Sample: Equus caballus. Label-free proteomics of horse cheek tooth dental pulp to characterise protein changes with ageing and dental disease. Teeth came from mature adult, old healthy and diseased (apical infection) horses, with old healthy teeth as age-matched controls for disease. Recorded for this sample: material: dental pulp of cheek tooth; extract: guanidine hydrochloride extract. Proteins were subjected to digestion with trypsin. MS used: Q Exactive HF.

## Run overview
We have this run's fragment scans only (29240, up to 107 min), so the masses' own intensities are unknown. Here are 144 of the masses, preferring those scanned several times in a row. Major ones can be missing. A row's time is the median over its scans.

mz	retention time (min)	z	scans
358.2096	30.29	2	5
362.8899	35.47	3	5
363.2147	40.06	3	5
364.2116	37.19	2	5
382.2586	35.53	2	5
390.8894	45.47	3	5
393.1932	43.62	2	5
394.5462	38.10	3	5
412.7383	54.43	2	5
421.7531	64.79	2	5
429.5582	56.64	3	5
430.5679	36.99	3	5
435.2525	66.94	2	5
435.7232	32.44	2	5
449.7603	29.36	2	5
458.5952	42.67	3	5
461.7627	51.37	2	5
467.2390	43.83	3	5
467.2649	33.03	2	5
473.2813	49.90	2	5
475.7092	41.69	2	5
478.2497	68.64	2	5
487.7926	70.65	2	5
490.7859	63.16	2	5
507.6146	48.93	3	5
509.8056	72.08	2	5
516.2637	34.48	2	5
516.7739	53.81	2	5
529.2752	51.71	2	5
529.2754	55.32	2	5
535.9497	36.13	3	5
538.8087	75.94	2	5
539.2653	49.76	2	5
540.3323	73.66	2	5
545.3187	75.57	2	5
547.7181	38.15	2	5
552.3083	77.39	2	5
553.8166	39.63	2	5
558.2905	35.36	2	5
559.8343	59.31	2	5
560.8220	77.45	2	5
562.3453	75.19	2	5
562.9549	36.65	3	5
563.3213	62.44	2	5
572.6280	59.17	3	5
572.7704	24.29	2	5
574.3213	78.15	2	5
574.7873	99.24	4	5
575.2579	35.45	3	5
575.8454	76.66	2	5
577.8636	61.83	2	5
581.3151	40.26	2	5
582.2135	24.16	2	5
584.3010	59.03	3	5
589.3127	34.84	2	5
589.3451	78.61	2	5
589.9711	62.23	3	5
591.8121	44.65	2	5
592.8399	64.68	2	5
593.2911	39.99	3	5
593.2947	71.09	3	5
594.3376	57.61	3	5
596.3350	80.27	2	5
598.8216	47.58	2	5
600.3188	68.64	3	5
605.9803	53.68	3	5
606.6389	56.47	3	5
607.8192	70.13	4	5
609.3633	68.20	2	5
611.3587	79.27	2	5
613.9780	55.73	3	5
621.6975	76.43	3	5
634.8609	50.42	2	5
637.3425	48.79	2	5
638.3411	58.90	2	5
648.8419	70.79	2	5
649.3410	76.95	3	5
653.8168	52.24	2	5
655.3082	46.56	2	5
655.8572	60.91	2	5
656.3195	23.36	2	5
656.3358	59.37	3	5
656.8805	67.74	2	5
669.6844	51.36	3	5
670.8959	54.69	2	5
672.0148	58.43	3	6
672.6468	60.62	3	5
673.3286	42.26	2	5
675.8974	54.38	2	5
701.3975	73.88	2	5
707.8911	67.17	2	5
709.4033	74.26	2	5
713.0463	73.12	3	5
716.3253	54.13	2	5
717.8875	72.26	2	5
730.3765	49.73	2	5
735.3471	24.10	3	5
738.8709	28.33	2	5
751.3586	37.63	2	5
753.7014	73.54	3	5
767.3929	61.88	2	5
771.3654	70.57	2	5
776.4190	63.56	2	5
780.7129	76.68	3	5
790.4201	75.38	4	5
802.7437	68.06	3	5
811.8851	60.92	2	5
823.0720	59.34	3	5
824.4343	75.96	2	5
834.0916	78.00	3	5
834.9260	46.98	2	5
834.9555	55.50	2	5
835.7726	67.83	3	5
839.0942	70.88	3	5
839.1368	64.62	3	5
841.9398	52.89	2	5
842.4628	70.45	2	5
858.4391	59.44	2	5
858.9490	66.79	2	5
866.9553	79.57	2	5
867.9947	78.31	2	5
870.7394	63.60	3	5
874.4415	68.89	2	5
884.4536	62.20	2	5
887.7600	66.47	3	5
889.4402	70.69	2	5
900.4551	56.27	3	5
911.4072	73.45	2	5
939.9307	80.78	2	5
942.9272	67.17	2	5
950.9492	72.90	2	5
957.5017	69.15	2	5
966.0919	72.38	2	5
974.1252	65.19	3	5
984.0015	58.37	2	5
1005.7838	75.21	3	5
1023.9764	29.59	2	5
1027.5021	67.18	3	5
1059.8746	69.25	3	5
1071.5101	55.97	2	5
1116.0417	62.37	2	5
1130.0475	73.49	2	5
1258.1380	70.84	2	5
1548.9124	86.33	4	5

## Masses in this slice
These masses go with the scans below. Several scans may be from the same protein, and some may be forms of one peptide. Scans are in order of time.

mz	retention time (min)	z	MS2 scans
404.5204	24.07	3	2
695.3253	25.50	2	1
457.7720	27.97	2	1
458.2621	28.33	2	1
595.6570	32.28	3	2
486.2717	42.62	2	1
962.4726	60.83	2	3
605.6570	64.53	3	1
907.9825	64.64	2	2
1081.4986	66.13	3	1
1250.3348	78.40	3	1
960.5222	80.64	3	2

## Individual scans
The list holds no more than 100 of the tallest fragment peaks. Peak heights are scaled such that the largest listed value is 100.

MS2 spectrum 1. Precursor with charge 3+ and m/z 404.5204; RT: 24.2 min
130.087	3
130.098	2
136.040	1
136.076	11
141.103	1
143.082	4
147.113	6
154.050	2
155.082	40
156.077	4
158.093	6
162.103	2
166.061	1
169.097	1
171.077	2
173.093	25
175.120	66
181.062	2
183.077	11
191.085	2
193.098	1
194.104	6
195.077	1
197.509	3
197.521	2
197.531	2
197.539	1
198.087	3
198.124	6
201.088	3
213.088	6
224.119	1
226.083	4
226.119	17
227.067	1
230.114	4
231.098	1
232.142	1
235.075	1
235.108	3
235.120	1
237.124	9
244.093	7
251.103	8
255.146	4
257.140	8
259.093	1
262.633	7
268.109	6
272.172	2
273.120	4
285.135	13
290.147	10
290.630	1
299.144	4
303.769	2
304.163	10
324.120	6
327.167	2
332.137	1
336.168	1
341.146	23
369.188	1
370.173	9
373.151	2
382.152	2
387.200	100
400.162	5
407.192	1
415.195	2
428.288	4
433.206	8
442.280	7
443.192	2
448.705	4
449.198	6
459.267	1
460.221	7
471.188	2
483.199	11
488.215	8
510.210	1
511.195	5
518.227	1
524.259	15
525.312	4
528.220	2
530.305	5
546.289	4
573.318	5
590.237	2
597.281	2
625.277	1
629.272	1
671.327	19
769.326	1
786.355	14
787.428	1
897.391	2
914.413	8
Identified fragments:
- 141.103: int AP-CO
- 158.093: y1-NH3
- 169.097: int AP
- 173.093: a2
- 175.120: y1
- 183.077: b2-H2O
- 194.104: y3^2
- 198.124: int PQ-CO
- 201.088: b2
- 213.088: int PD
- 226.119: int PQ
- 235.120: int HP
- 244.093: int QD
- 257.140: int FH-CO
- 262.633: y4^2
- 273.120: y2-NH3
- 285.135: int FH
- 290.147: y2
- 336.168: y5^2
- 341.146: int PQD
- 369.188: y3-H2O
- 370.173: y3-NH3
- 387.200: y3
- 400.162: int DFH
- 448.705: y7-H2O^2
- 449.198: y7-NH3^2
- 488.215: int PQDF
- 524.259: y4
- 528.220: int QDFH
- 625.277: int PQDFH
- 671.327: y5
- 769.326: y6-NH3
- 786.355: y6
- 897.391: y7-NH3
- 914.413: y7
Putative peptide: EAPQDFHPDR
Assignment confidence: 99%
Not ruled out: nothing close
From: Filamin A (FLNA, F7BH02)

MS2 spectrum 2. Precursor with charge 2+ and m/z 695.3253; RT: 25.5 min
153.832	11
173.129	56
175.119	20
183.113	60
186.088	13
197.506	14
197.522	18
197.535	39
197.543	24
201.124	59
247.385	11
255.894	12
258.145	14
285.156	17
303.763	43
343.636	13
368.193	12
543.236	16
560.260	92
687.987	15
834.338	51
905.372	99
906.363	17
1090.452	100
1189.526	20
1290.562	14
Identified fragments:
- 173.129: a2
- 175.119: y1
- 183.113: b2-H2O
- 186.088: int GQ
- 201.124: b2
- 258.145: int TVG
- 285.156: int VGQ
- 543.236: y5-NH3
- 560.260: y5
- 834.338: y7
- 905.372: y8
- 1090.452: y10
- 1189.526: y11
- 1290.562: y12
Putative peptide: VTVGQAC[+57.0215]NPGAC[+57.0215]R
Assignment confidence: 99%
Not ruled out: nothing close
From: Filamin A (FLNA, F7BH02)

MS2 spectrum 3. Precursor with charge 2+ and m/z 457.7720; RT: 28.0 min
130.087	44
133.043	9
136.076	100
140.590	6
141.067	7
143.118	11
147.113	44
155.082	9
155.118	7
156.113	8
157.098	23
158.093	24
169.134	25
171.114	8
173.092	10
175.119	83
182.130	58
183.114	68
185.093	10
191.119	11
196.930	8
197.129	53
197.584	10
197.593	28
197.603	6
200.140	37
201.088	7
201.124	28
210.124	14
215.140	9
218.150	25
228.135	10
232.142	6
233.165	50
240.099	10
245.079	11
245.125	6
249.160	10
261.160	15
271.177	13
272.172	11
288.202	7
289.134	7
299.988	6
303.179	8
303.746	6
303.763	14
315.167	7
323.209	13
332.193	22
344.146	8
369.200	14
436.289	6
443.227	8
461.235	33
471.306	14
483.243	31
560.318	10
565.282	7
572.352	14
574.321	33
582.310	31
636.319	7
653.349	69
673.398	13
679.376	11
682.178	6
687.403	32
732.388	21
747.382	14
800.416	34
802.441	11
Identified fragments:
- 130.087: y1-NH3
- 147.113: y1
- 200.140: a2
- 201.124: y2-NH3
- 210.124: b2-H2O
- 218.150: y2
- 228.135: b2
- 315.167: y3-NH3
- 323.209: b3-H2O
- 332.193: y3
- 436.289: b4-H2O
- 443.227: y4-H2O
- 461.235: y4
- 574.321: y5
- 679.376: b6-H2O
- 687.403: y6
Putative peptide: QVLLENAK
Assignment confidence: 99%
Not ruled out: nothing close
From: a variant or close relative of S-methyl-5'-thioadenosine phosphorylase (LOC100065392, A0A3Q2HNX5)

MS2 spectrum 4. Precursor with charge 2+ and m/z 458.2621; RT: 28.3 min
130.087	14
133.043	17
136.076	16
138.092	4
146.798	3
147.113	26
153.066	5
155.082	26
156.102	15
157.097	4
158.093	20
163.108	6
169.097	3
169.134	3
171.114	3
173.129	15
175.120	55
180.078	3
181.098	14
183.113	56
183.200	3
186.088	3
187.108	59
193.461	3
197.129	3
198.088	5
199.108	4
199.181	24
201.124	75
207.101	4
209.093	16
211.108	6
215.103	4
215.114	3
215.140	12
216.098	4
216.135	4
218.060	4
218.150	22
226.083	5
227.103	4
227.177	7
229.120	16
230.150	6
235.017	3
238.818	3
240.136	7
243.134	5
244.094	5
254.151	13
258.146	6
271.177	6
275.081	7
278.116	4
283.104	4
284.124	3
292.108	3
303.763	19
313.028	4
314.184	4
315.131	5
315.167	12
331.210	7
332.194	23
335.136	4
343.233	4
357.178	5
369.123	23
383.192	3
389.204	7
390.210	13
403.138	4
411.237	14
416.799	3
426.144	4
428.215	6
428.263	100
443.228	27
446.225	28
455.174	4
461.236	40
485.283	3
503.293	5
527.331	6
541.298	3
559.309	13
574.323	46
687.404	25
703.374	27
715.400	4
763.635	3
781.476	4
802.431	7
Identified fragments:
- 130.087: y1-NH3
- 147.113: y1
- 201.124: a2
- 211.108: b2-H2O
- 218.150: y2
- 229.120: b2
- 314.184: y3-H2O
- 315.131: int ENA
- 315.167: y3-NH3
- 332.194: y3
- 357.178: int IEN
- 428.215: int IENA
- 443.228: y4-H2O
- 461.236: y4
- 574.323: y5
- 687.404: y6
Putative peptide: EVLIENAK
Assignment confidence: 99%
Not ruled out: nothing close
From: S-methyl-5'-thioadenosine phosphorylase (LOC100065392, A0A3Q2HNX5)

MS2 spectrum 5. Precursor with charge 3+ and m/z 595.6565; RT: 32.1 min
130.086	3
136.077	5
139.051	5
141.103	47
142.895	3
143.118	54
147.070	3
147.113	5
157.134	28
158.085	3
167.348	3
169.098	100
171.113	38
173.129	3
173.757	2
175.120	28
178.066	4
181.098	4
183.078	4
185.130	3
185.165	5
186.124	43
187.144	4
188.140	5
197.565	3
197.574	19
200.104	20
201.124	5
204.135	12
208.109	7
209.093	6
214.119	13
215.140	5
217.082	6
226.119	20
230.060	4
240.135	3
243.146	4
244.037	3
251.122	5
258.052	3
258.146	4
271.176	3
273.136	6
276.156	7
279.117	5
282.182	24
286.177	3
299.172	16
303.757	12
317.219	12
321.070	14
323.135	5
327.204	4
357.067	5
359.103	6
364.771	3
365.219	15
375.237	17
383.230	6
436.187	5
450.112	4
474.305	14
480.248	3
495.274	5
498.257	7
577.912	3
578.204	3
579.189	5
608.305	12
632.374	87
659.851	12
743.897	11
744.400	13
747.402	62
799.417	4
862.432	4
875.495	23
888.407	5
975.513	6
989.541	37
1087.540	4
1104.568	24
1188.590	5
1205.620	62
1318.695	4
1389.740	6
Identified fragments:
- 141.103: int PA-CO
- 143.118: a2
- 157.134: int AI-CO
- 169.098: int PA
- 171.113: b2
- 173.129: int TV-CO
- 175.120: y1
- 185.130: int AI
- 187.144: int IT-CO
- 200.104: int AQ
- 201.124: int TV
- 215.140: int IT
- 217.082: int TD
- 226.119: int QP
- 240.135: int GTV-H2O
- 243.146: int NK
- 258.146: int GTV
- 271.176: a3
- 282.182: int PAI
- 286.177: int AIT
- 299.172: b3
- 375.237: y3
- 383.230: int PAIT
- 474.305: y4
- 495.274: y9^2
- 498.257: int PAITD
- 632.374: y6
- 659.851: y12^2
- 743.897: y14^2
- 744.400: y14^2 isotope
- 747.402: y7
- 799.417: y15-NH3^2
- 875.495: y8
- 989.541: y9
- 1087.540: y10-NH3
- 1104.568: y10
- 1188.590: y11-NH3
- 1205.620: y11
- 1318.695: y12
- 1389.740: y13
Putative peptide: VAQPAITDNKDGTVTVR
Assignment confidence: 99%
Not ruled out: nothing close
From: Filamin A (FLNA, F7BH02)

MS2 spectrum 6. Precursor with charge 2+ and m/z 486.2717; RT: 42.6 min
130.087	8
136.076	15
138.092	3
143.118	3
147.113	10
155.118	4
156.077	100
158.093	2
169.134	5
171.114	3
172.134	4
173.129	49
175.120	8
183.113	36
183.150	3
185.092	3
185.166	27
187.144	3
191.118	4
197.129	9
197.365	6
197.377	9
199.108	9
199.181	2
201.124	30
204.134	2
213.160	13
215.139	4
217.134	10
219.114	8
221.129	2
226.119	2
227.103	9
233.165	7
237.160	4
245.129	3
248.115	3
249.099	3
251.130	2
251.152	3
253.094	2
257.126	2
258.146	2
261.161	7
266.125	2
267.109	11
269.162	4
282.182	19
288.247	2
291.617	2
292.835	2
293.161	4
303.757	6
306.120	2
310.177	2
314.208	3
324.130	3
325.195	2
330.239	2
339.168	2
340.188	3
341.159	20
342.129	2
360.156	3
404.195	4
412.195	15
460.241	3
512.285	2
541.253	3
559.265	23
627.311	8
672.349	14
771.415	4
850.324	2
Identified fragments:
- 156.077: y1
- 173.129: a2
- 183.113: b2-H2O
- 185.166: int VL-CO
- 191.118: int FA-CO
- 201.124: b2
- 213.160: int VL
- 219.114: int FA
- 233.165: int LF-CO
- 257.126: int AGQ
- 261.161: int LF
- 266.125: y2-H2O
- 267.109: y2-NH3
- 282.182: b3-H2O
- 314.208: int TVL
- 324.130: y3-NH3
- 341.159: y3
- 404.195: int FAGQ
- 412.195: y4
- 559.265: y5
- 672.349: y6
- 771.415: y7
Putative peptide: VTVLFAGQH
Assignment confidence: 99%
Not ruled out: nothing close
From: Filamin A (FLNA, F7BH02)

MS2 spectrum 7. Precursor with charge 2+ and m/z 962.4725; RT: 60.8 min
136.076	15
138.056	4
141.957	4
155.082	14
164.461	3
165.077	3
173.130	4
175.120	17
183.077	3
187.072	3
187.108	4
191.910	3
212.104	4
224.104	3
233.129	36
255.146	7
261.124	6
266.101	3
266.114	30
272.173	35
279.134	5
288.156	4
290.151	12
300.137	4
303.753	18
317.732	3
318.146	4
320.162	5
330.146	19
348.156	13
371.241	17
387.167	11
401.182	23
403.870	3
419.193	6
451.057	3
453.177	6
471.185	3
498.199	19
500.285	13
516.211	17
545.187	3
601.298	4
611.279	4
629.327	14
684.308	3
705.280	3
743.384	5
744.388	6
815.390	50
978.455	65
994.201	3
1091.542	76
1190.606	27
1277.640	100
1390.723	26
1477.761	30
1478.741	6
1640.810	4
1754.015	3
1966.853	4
Identified fragments:
- 136.076: immonium Y
- 155.082: int GP
- 175.120: y1
- 187.072: b2
- 187.108: int SV
- 233.129: int PY-CO
- 255.146: y2-NH3
- 261.124: int PY
- 266.114: b3-H2O
- 272.173: y2
- 288.156: int SIS
- 318.146: int GPY
- 330.146: int PYS-H2O
- 348.156: int PYS
- 371.241: y3
- 500.285: y4
- 516.211: b5-H2O
- 629.327: y5
- 815.390: y7
- 978.455: y8
- 1091.542: y9
- 1190.606: y10
- 1277.640: y11
- 1390.723: y12
- 1477.761: y13
- 1640.810: y14
Putative peptide: EGPYSISVLYGEEEVPR
Assignment confidence: 99%
Not ruled out: nothing close
From: Filamin A (FLNA, F7BH02)

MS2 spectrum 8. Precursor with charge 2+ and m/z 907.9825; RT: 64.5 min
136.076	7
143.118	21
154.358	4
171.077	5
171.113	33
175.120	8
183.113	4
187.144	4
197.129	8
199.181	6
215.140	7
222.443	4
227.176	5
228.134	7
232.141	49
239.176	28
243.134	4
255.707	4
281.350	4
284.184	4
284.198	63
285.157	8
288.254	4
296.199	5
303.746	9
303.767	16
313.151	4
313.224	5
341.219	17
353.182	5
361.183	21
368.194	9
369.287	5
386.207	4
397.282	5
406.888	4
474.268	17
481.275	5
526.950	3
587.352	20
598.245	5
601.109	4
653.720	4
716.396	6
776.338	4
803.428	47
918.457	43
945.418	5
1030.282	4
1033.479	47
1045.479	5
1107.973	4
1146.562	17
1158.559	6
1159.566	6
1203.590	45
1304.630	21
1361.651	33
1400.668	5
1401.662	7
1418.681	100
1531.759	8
Identified fragments:
- 143.118: a2
- 171.113: b2
- 175.120: y1
- 199.181: int II-CO
- 215.140: int EI-CO
- 227.176: int II
- 228.134: int IGG
- 232.141: y2
- 243.134: int EI
- 284.198: b3
- 341.219: int GIIG
- 361.183: y3
- 369.287: a4
- 397.282: b4
- 474.268: y4
- 587.352: y5
- 716.396: y6
- 803.428: y7
- 918.457: y8
- 1033.479: y9
- 1146.562: y10
- 1203.590: y11
- 1304.630: y12
- 1361.651: y13
- 1400.668: y14-H2O
- 1401.662: y14-NH3
- 1418.681: y14
- 1531.759: y15
Putative peptide: IGIIGGTGLDDSEILEGR
Assignment confidence: 99%
Not ruled out: nothing close
From: S-methyl-5'-thioadenosine phosphorylase (LOC100065392, A0A3Q2HNX5)

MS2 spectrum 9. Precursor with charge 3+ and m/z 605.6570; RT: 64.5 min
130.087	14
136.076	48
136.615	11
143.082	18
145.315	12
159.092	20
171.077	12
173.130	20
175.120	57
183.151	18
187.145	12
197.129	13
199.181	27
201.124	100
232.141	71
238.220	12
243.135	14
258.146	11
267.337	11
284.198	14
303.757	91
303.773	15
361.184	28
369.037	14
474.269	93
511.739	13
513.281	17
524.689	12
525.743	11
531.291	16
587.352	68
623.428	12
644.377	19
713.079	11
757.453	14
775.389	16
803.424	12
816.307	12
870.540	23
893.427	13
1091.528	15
Same neutral mass as scan 8, at another charge and at about the same time. Shared peaks include scan 8's b3, y1, y2, y3, y4, y5 and y7.
Identified fragments:
- 175.120: y1
- 232.141: y2
- 284.198: b3
- 361.184: y3
- 474.269: y4
- 587.352: y5
- 803.424: y7
Putative peptide: IGIIGGTGLDDSEILEGR
Assignment confidence: 90%
Not ruled out: nothing close
From: S-methyl-5'-thioadenosine phosphorylase (LOC100065392, A0A3Q2HNX5)

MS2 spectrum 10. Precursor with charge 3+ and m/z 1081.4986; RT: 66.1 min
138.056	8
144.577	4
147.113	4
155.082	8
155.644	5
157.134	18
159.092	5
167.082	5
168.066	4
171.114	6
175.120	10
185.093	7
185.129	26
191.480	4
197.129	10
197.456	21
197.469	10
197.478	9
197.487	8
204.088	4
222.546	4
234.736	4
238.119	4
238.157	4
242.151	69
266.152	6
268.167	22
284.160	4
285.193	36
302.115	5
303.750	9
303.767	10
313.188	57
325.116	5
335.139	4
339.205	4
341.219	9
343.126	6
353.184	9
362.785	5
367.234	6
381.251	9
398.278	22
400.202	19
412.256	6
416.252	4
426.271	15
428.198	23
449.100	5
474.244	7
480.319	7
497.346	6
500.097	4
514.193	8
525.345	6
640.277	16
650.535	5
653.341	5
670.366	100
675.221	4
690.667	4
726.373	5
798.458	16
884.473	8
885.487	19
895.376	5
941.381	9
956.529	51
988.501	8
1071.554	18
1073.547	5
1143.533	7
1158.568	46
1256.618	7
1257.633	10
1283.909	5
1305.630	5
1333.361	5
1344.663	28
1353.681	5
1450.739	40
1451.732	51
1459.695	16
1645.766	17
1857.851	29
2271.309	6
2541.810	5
Identified fragments:
- 155.082: int PG
- 157.134: a2
- 159.092: immonium W
- 171.114: int LG
- 175.120: y1
- 185.129: b2
- 197.129: int PV
- 242.151: b3
- 268.167: int PGL
- 285.193: a4
- 302.115: int DW
- 313.188: b4
- 339.205: int APGL
- 341.219: int GALV
- 398.278: a5
- 412.256: int SKPV
- 426.271: b5
- 428.198: int PGLC[+57.0215]
- 474.244: y4
- 497.346: a6
- 514.193: int PDWD
- 525.345: b6
- 640.277: int PGLC[+57.0215]PD
- 653.341: y6-NH3
- 670.366: y6
- 798.458: y7
- 885.487: y8
- 956.529: y9
- 1071.554: y10
- 1257.633: y11
- 1344.663: y12
- 1459.695: y13
- 1645.766: y14
- 1857.851: y16
Putative peptide: ALGALVDSC[+57.0215]APGLC[+57.0215]PDWDSWDASKPVNNAR
Assignment confidence: 90%
Not ruled out: nothing close
From: Filamin A (FLNA, F7BH02)

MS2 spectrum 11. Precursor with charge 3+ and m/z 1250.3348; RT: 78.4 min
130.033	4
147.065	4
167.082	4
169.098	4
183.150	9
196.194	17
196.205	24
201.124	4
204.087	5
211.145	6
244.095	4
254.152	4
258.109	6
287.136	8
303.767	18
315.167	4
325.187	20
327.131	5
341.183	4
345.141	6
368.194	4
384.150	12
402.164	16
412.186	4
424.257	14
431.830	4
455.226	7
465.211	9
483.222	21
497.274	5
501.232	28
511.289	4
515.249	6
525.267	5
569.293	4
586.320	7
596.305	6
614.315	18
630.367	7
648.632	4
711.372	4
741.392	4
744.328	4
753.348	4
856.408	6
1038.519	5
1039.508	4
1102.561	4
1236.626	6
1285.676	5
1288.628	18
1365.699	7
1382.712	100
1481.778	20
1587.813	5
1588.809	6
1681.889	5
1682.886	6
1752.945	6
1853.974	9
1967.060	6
Identified fragments:
- 183.150: int IP-CO
- 201.124: int LS
- 211.145: int IP
- 258.109: int AAD
- 287.136: int GSAA
- 315.167: b4
- 325.187: int PIN
- 345.141: int SAAD
- 368.194: b5-H2O
- 424.257: int PINV
- 483.222: b6-H2O
- 501.232: b6
- 511.289: int PINVS
- 586.320: a7
- 596.305: b7-H2O
- 614.315: b7
- 630.367: y5
- 711.372: b8
- 741.392: y13^2
- 1236.626: b13-NH3
- 1285.676: y11
- 1365.699: y12-NH3
- 1382.712: y12
- 1481.778: y13
- 1681.889: y15
- 1682.886: y15 isotope
- 1752.945: y16
- 1853.974: y17
- 1967.060: y18
Putative peptide: VGSAADIPINVSETDLSLLTATVVPPSGREEPC[+57.0215]LLK
Assignment confidence: 90%
Not ruled out: nothing close
From: Filamin A (FLNA, F7BH02)

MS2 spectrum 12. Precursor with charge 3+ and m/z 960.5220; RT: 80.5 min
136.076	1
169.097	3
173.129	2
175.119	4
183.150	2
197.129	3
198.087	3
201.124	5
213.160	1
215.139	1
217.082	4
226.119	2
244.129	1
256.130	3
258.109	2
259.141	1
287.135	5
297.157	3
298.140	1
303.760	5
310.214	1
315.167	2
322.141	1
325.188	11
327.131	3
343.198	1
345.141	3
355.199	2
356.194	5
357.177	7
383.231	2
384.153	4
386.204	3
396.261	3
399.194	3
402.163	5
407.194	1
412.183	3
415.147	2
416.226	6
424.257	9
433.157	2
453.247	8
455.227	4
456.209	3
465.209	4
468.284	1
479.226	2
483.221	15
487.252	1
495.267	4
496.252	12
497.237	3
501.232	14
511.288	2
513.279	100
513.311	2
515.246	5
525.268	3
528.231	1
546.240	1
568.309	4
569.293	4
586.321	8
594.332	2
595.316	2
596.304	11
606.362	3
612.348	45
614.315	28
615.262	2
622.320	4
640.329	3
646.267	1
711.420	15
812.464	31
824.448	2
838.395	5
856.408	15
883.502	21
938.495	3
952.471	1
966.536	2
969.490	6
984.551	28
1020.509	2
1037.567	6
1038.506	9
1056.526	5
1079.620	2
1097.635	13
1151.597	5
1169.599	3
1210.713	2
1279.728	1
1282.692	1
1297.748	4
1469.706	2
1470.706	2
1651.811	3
Relative to scan 11, the neutral mass is about 869.44 Da lighter. The peaks in common include scan 11's b4, b6 and b7. Moved by the same mass: that scan's y11 to 416.226 (y4 here), y12 to 513.279 (y5 here), y13 to 612.348 (y6 here), y15 to 812.464 (y8 here), y16 to 883.502 (y9 here).
Identified fragments:
- 173.129: int LS-CO
- 175.119: y1
- 197.129: int VP
- 201.124: int LS
- 215.139: int LT
- 217.082: int SE
- 226.119: b3-H2O
- 244.129: b3
- 258.109: int AAD
- 287.135: int GSAA
- 297.157: b4-H2O
- 315.167: b4
- 325.188: int PIN
- 345.141: int SAAD
- 386.204: b5
- 416.226: y4
- 424.257: int PINV
- 433.157: int SETD
- 483.221: b6-H2O
- 495.267: y5-H2O
- 496.252: y5-NH3
- 501.232: b6
- 511.288: int PINVS
- 513.279: y5
- 586.321: a7
- 594.332: y6-H2O
- 595.316: y6-NH3
- 596.304: b7-H2O
- 612.348: y6
- 614.315: b7
- 640.329: int PINVSE
- 711.420: y7
- 812.464: y8
- 824.448: b9
- 883.502: y9
- 938.495: b10
- 966.536: y10-H2O
- 984.551: y10
- 1037.567: b11
- 1079.620: y11-H2O
- 1097.635: y11
- 1210.713: y12
- 1297.748: y13
- 1469.706: b15
- 1470.706: b15 isotope
- 1651.811: b17-H2O
Putative peptide: VGSAADIPINVSETDLSLLTATVVPPSGR
Assignment confidence: 99%
Not ruled out: nothing close
From: Filamin A (FLNA, F7BH02)

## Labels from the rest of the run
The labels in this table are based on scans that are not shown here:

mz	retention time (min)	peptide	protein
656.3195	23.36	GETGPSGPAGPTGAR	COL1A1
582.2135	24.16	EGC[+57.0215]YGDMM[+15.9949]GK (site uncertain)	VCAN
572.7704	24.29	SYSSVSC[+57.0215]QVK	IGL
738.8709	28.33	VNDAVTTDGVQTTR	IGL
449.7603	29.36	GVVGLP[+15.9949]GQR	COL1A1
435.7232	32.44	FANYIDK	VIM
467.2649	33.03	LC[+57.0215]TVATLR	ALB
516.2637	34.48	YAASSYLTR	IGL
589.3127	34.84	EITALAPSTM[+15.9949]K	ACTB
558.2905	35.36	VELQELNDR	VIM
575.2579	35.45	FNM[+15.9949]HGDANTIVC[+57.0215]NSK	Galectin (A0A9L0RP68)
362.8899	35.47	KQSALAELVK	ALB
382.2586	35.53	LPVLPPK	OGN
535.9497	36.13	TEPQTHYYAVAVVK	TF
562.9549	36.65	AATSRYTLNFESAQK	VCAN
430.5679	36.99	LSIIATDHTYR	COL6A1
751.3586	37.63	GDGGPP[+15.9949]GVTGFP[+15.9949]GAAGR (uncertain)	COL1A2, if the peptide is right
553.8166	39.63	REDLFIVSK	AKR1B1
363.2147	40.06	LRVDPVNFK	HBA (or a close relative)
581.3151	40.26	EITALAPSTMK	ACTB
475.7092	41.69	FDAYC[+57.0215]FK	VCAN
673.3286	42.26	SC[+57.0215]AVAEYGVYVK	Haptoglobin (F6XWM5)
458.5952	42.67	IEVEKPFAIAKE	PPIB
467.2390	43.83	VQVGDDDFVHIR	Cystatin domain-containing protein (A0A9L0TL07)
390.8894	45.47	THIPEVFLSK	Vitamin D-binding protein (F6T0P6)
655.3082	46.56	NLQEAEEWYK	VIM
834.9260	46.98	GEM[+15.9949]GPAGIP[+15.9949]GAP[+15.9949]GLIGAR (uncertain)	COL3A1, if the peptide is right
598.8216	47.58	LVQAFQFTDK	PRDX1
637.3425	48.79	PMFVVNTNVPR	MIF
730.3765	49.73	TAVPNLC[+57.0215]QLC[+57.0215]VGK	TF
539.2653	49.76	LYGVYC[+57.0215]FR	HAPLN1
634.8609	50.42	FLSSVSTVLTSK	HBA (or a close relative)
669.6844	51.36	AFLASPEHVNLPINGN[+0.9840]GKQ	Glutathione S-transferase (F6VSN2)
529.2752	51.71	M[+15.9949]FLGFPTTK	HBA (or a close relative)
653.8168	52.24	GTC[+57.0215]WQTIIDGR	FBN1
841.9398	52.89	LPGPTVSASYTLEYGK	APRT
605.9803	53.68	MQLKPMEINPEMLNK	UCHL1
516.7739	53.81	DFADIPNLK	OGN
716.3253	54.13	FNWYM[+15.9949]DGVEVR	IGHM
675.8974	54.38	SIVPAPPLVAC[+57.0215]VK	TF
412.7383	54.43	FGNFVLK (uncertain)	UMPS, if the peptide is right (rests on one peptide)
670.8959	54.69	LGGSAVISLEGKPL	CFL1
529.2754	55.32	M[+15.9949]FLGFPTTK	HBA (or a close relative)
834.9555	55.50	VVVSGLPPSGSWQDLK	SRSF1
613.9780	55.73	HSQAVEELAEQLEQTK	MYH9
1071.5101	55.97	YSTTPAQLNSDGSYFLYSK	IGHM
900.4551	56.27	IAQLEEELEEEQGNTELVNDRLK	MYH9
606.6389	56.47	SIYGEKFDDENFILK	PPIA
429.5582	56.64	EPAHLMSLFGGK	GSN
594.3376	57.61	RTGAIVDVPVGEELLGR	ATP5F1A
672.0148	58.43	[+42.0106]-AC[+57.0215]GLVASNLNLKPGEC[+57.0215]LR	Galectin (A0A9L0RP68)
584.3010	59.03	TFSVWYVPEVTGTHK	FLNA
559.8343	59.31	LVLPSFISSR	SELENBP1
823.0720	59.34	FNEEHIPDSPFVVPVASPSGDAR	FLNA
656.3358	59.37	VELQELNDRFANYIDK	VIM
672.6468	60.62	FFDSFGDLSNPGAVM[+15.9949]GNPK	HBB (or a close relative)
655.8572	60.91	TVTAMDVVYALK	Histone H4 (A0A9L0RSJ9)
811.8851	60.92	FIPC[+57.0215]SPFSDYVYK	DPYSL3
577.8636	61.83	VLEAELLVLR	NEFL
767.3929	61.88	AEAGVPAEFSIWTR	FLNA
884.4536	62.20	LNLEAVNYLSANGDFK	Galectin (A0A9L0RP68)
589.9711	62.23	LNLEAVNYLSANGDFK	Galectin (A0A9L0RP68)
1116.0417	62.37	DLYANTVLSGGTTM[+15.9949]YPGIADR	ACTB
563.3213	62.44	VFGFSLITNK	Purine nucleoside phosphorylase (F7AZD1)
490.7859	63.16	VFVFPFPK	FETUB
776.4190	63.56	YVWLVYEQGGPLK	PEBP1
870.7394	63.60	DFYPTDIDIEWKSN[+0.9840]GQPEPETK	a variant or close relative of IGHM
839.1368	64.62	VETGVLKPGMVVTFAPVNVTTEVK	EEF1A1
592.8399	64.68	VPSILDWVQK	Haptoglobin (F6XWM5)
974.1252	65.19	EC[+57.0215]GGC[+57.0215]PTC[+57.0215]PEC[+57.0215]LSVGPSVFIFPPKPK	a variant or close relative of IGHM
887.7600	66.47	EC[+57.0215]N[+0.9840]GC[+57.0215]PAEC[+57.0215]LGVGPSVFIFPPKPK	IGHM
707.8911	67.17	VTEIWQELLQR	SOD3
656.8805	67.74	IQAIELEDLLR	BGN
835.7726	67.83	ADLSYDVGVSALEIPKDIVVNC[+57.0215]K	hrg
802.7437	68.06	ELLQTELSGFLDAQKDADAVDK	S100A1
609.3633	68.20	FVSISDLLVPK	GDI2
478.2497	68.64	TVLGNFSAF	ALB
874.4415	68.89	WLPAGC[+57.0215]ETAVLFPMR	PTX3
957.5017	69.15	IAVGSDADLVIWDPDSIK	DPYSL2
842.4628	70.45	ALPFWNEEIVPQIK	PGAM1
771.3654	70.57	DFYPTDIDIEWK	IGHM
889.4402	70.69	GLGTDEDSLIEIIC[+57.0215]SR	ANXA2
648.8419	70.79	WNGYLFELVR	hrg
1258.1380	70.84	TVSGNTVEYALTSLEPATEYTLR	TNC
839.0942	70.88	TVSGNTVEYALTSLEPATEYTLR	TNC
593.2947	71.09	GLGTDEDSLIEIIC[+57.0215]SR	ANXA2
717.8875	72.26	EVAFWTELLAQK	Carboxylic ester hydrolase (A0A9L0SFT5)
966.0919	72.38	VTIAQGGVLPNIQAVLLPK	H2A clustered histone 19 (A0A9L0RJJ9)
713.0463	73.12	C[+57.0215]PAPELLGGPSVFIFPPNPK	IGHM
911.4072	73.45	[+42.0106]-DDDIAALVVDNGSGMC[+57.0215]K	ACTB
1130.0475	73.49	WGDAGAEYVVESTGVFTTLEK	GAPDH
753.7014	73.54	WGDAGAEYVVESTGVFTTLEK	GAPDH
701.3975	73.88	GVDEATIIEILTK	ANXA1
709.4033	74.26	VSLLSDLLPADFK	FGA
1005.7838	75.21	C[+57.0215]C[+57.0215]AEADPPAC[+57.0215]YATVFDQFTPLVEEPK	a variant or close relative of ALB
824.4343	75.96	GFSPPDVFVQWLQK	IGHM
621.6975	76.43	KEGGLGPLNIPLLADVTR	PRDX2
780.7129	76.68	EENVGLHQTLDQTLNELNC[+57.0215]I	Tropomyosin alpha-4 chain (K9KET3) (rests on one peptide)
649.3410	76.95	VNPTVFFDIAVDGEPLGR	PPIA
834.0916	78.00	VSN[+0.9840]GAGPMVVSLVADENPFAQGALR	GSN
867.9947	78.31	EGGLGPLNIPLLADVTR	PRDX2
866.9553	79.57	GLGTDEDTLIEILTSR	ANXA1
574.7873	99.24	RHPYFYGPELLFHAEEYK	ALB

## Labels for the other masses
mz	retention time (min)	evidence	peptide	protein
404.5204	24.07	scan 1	EAPQDFHPDR	FLNA
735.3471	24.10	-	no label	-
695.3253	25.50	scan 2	VTVGQAC[+57.0215]NPGAC[+57.0215]R	FLNA
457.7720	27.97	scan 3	QVLLENAK	a variant or close relative of S-methyl-5'-thioadenosine phosphorylase (A0A3Q2HNX5)
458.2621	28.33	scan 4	EVLIENAK	S-methyl-5'-thioadenosine phosphorylase (A0A3Q2HNX5)
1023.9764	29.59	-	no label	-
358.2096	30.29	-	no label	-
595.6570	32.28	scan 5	VAQPAITDNKDGTVTVR	FLNA
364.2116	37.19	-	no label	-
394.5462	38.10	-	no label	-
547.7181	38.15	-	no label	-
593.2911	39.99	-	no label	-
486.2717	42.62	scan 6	VTVLFAGQH	FLNA
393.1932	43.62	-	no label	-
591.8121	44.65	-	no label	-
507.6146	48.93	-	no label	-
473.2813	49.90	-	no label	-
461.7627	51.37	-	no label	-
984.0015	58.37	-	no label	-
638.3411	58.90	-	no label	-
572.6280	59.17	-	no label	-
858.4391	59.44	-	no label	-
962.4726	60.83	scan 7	EGPYSISVLYGEEEVPR	FLNA
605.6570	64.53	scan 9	IGIIGGTGLDDSEILEGR	S-methyl-5'-thioadenosine phosphorylase (A0A3Q2HNX5)
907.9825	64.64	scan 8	IGIIGGTGLDDSEILEGR	S-methyl-5'-thioadenosine phosphorylase (A0A3Q2HNX5)
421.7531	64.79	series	likely an ethoxylated polymer, in a series with steps of C2H4O	-
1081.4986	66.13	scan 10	ALGALVDSC[+57.0215]APGLC[+57.0215]PDWDSWDASKPVNNAR	FLNA
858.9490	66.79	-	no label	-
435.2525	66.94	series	likely an ethoxylated polymer, in a series with steps of C2H4O	-
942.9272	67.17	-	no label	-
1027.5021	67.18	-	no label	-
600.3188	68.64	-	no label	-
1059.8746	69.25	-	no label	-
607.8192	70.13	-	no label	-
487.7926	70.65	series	likely an ethoxylated polymer, in a series with steps of C2H4O	-
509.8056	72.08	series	likely an ethoxylated polymer, in a series with steps of C2H4O	-
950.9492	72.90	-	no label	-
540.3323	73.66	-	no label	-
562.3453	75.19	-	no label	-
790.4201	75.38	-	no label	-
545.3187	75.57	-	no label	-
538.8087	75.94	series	likely an ethoxylated polymer, in a series with steps of C2H4O	-
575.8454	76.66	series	likely an ethoxylated polymer, in a series with steps of C2H4O	-
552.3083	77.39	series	likely an ethoxylated polymer, in a series with steps of C2H4O	-
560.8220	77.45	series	likely an ethoxylated polymer, in a series with steps of C2H4O	-
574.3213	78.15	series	likely an ethoxylated polymer, in a series with steps of C2H4O	-
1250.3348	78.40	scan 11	VGSAADIPINVSETDLSLLTATVVPPSGREEPC[+57.0215]LLK	FLNA
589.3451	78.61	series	likely an ethoxylated polymer, in a series with steps of C2H4O	-
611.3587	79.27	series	likely an ethoxylated polymer, in a series with steps of C2H4O	-
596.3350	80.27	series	likely an ethoxylated polymer, in a series with steps of C2H4O	-
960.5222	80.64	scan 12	VGSAADIPINVSETDLSLLTATVVPPSGR	FLNA
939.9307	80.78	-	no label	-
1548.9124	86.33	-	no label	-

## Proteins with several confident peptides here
- Scans 1, 2, 5, 6, 7, 10, 11 and 12: 8 peptides of Filamin A (FLNA, F7BH02). These scans cover residues 197-226, 356-364, 472-484, 665-674, 1516-1532, 1815-1831 and 1965-2000 of its 2647 residues.
- Scans 3, 4, 8 and 9: 3 peptides of S-methyl-5'-thioadenosine phosphorylase (LOC100065392, A0A3Q2HNX5) or of its close relatives.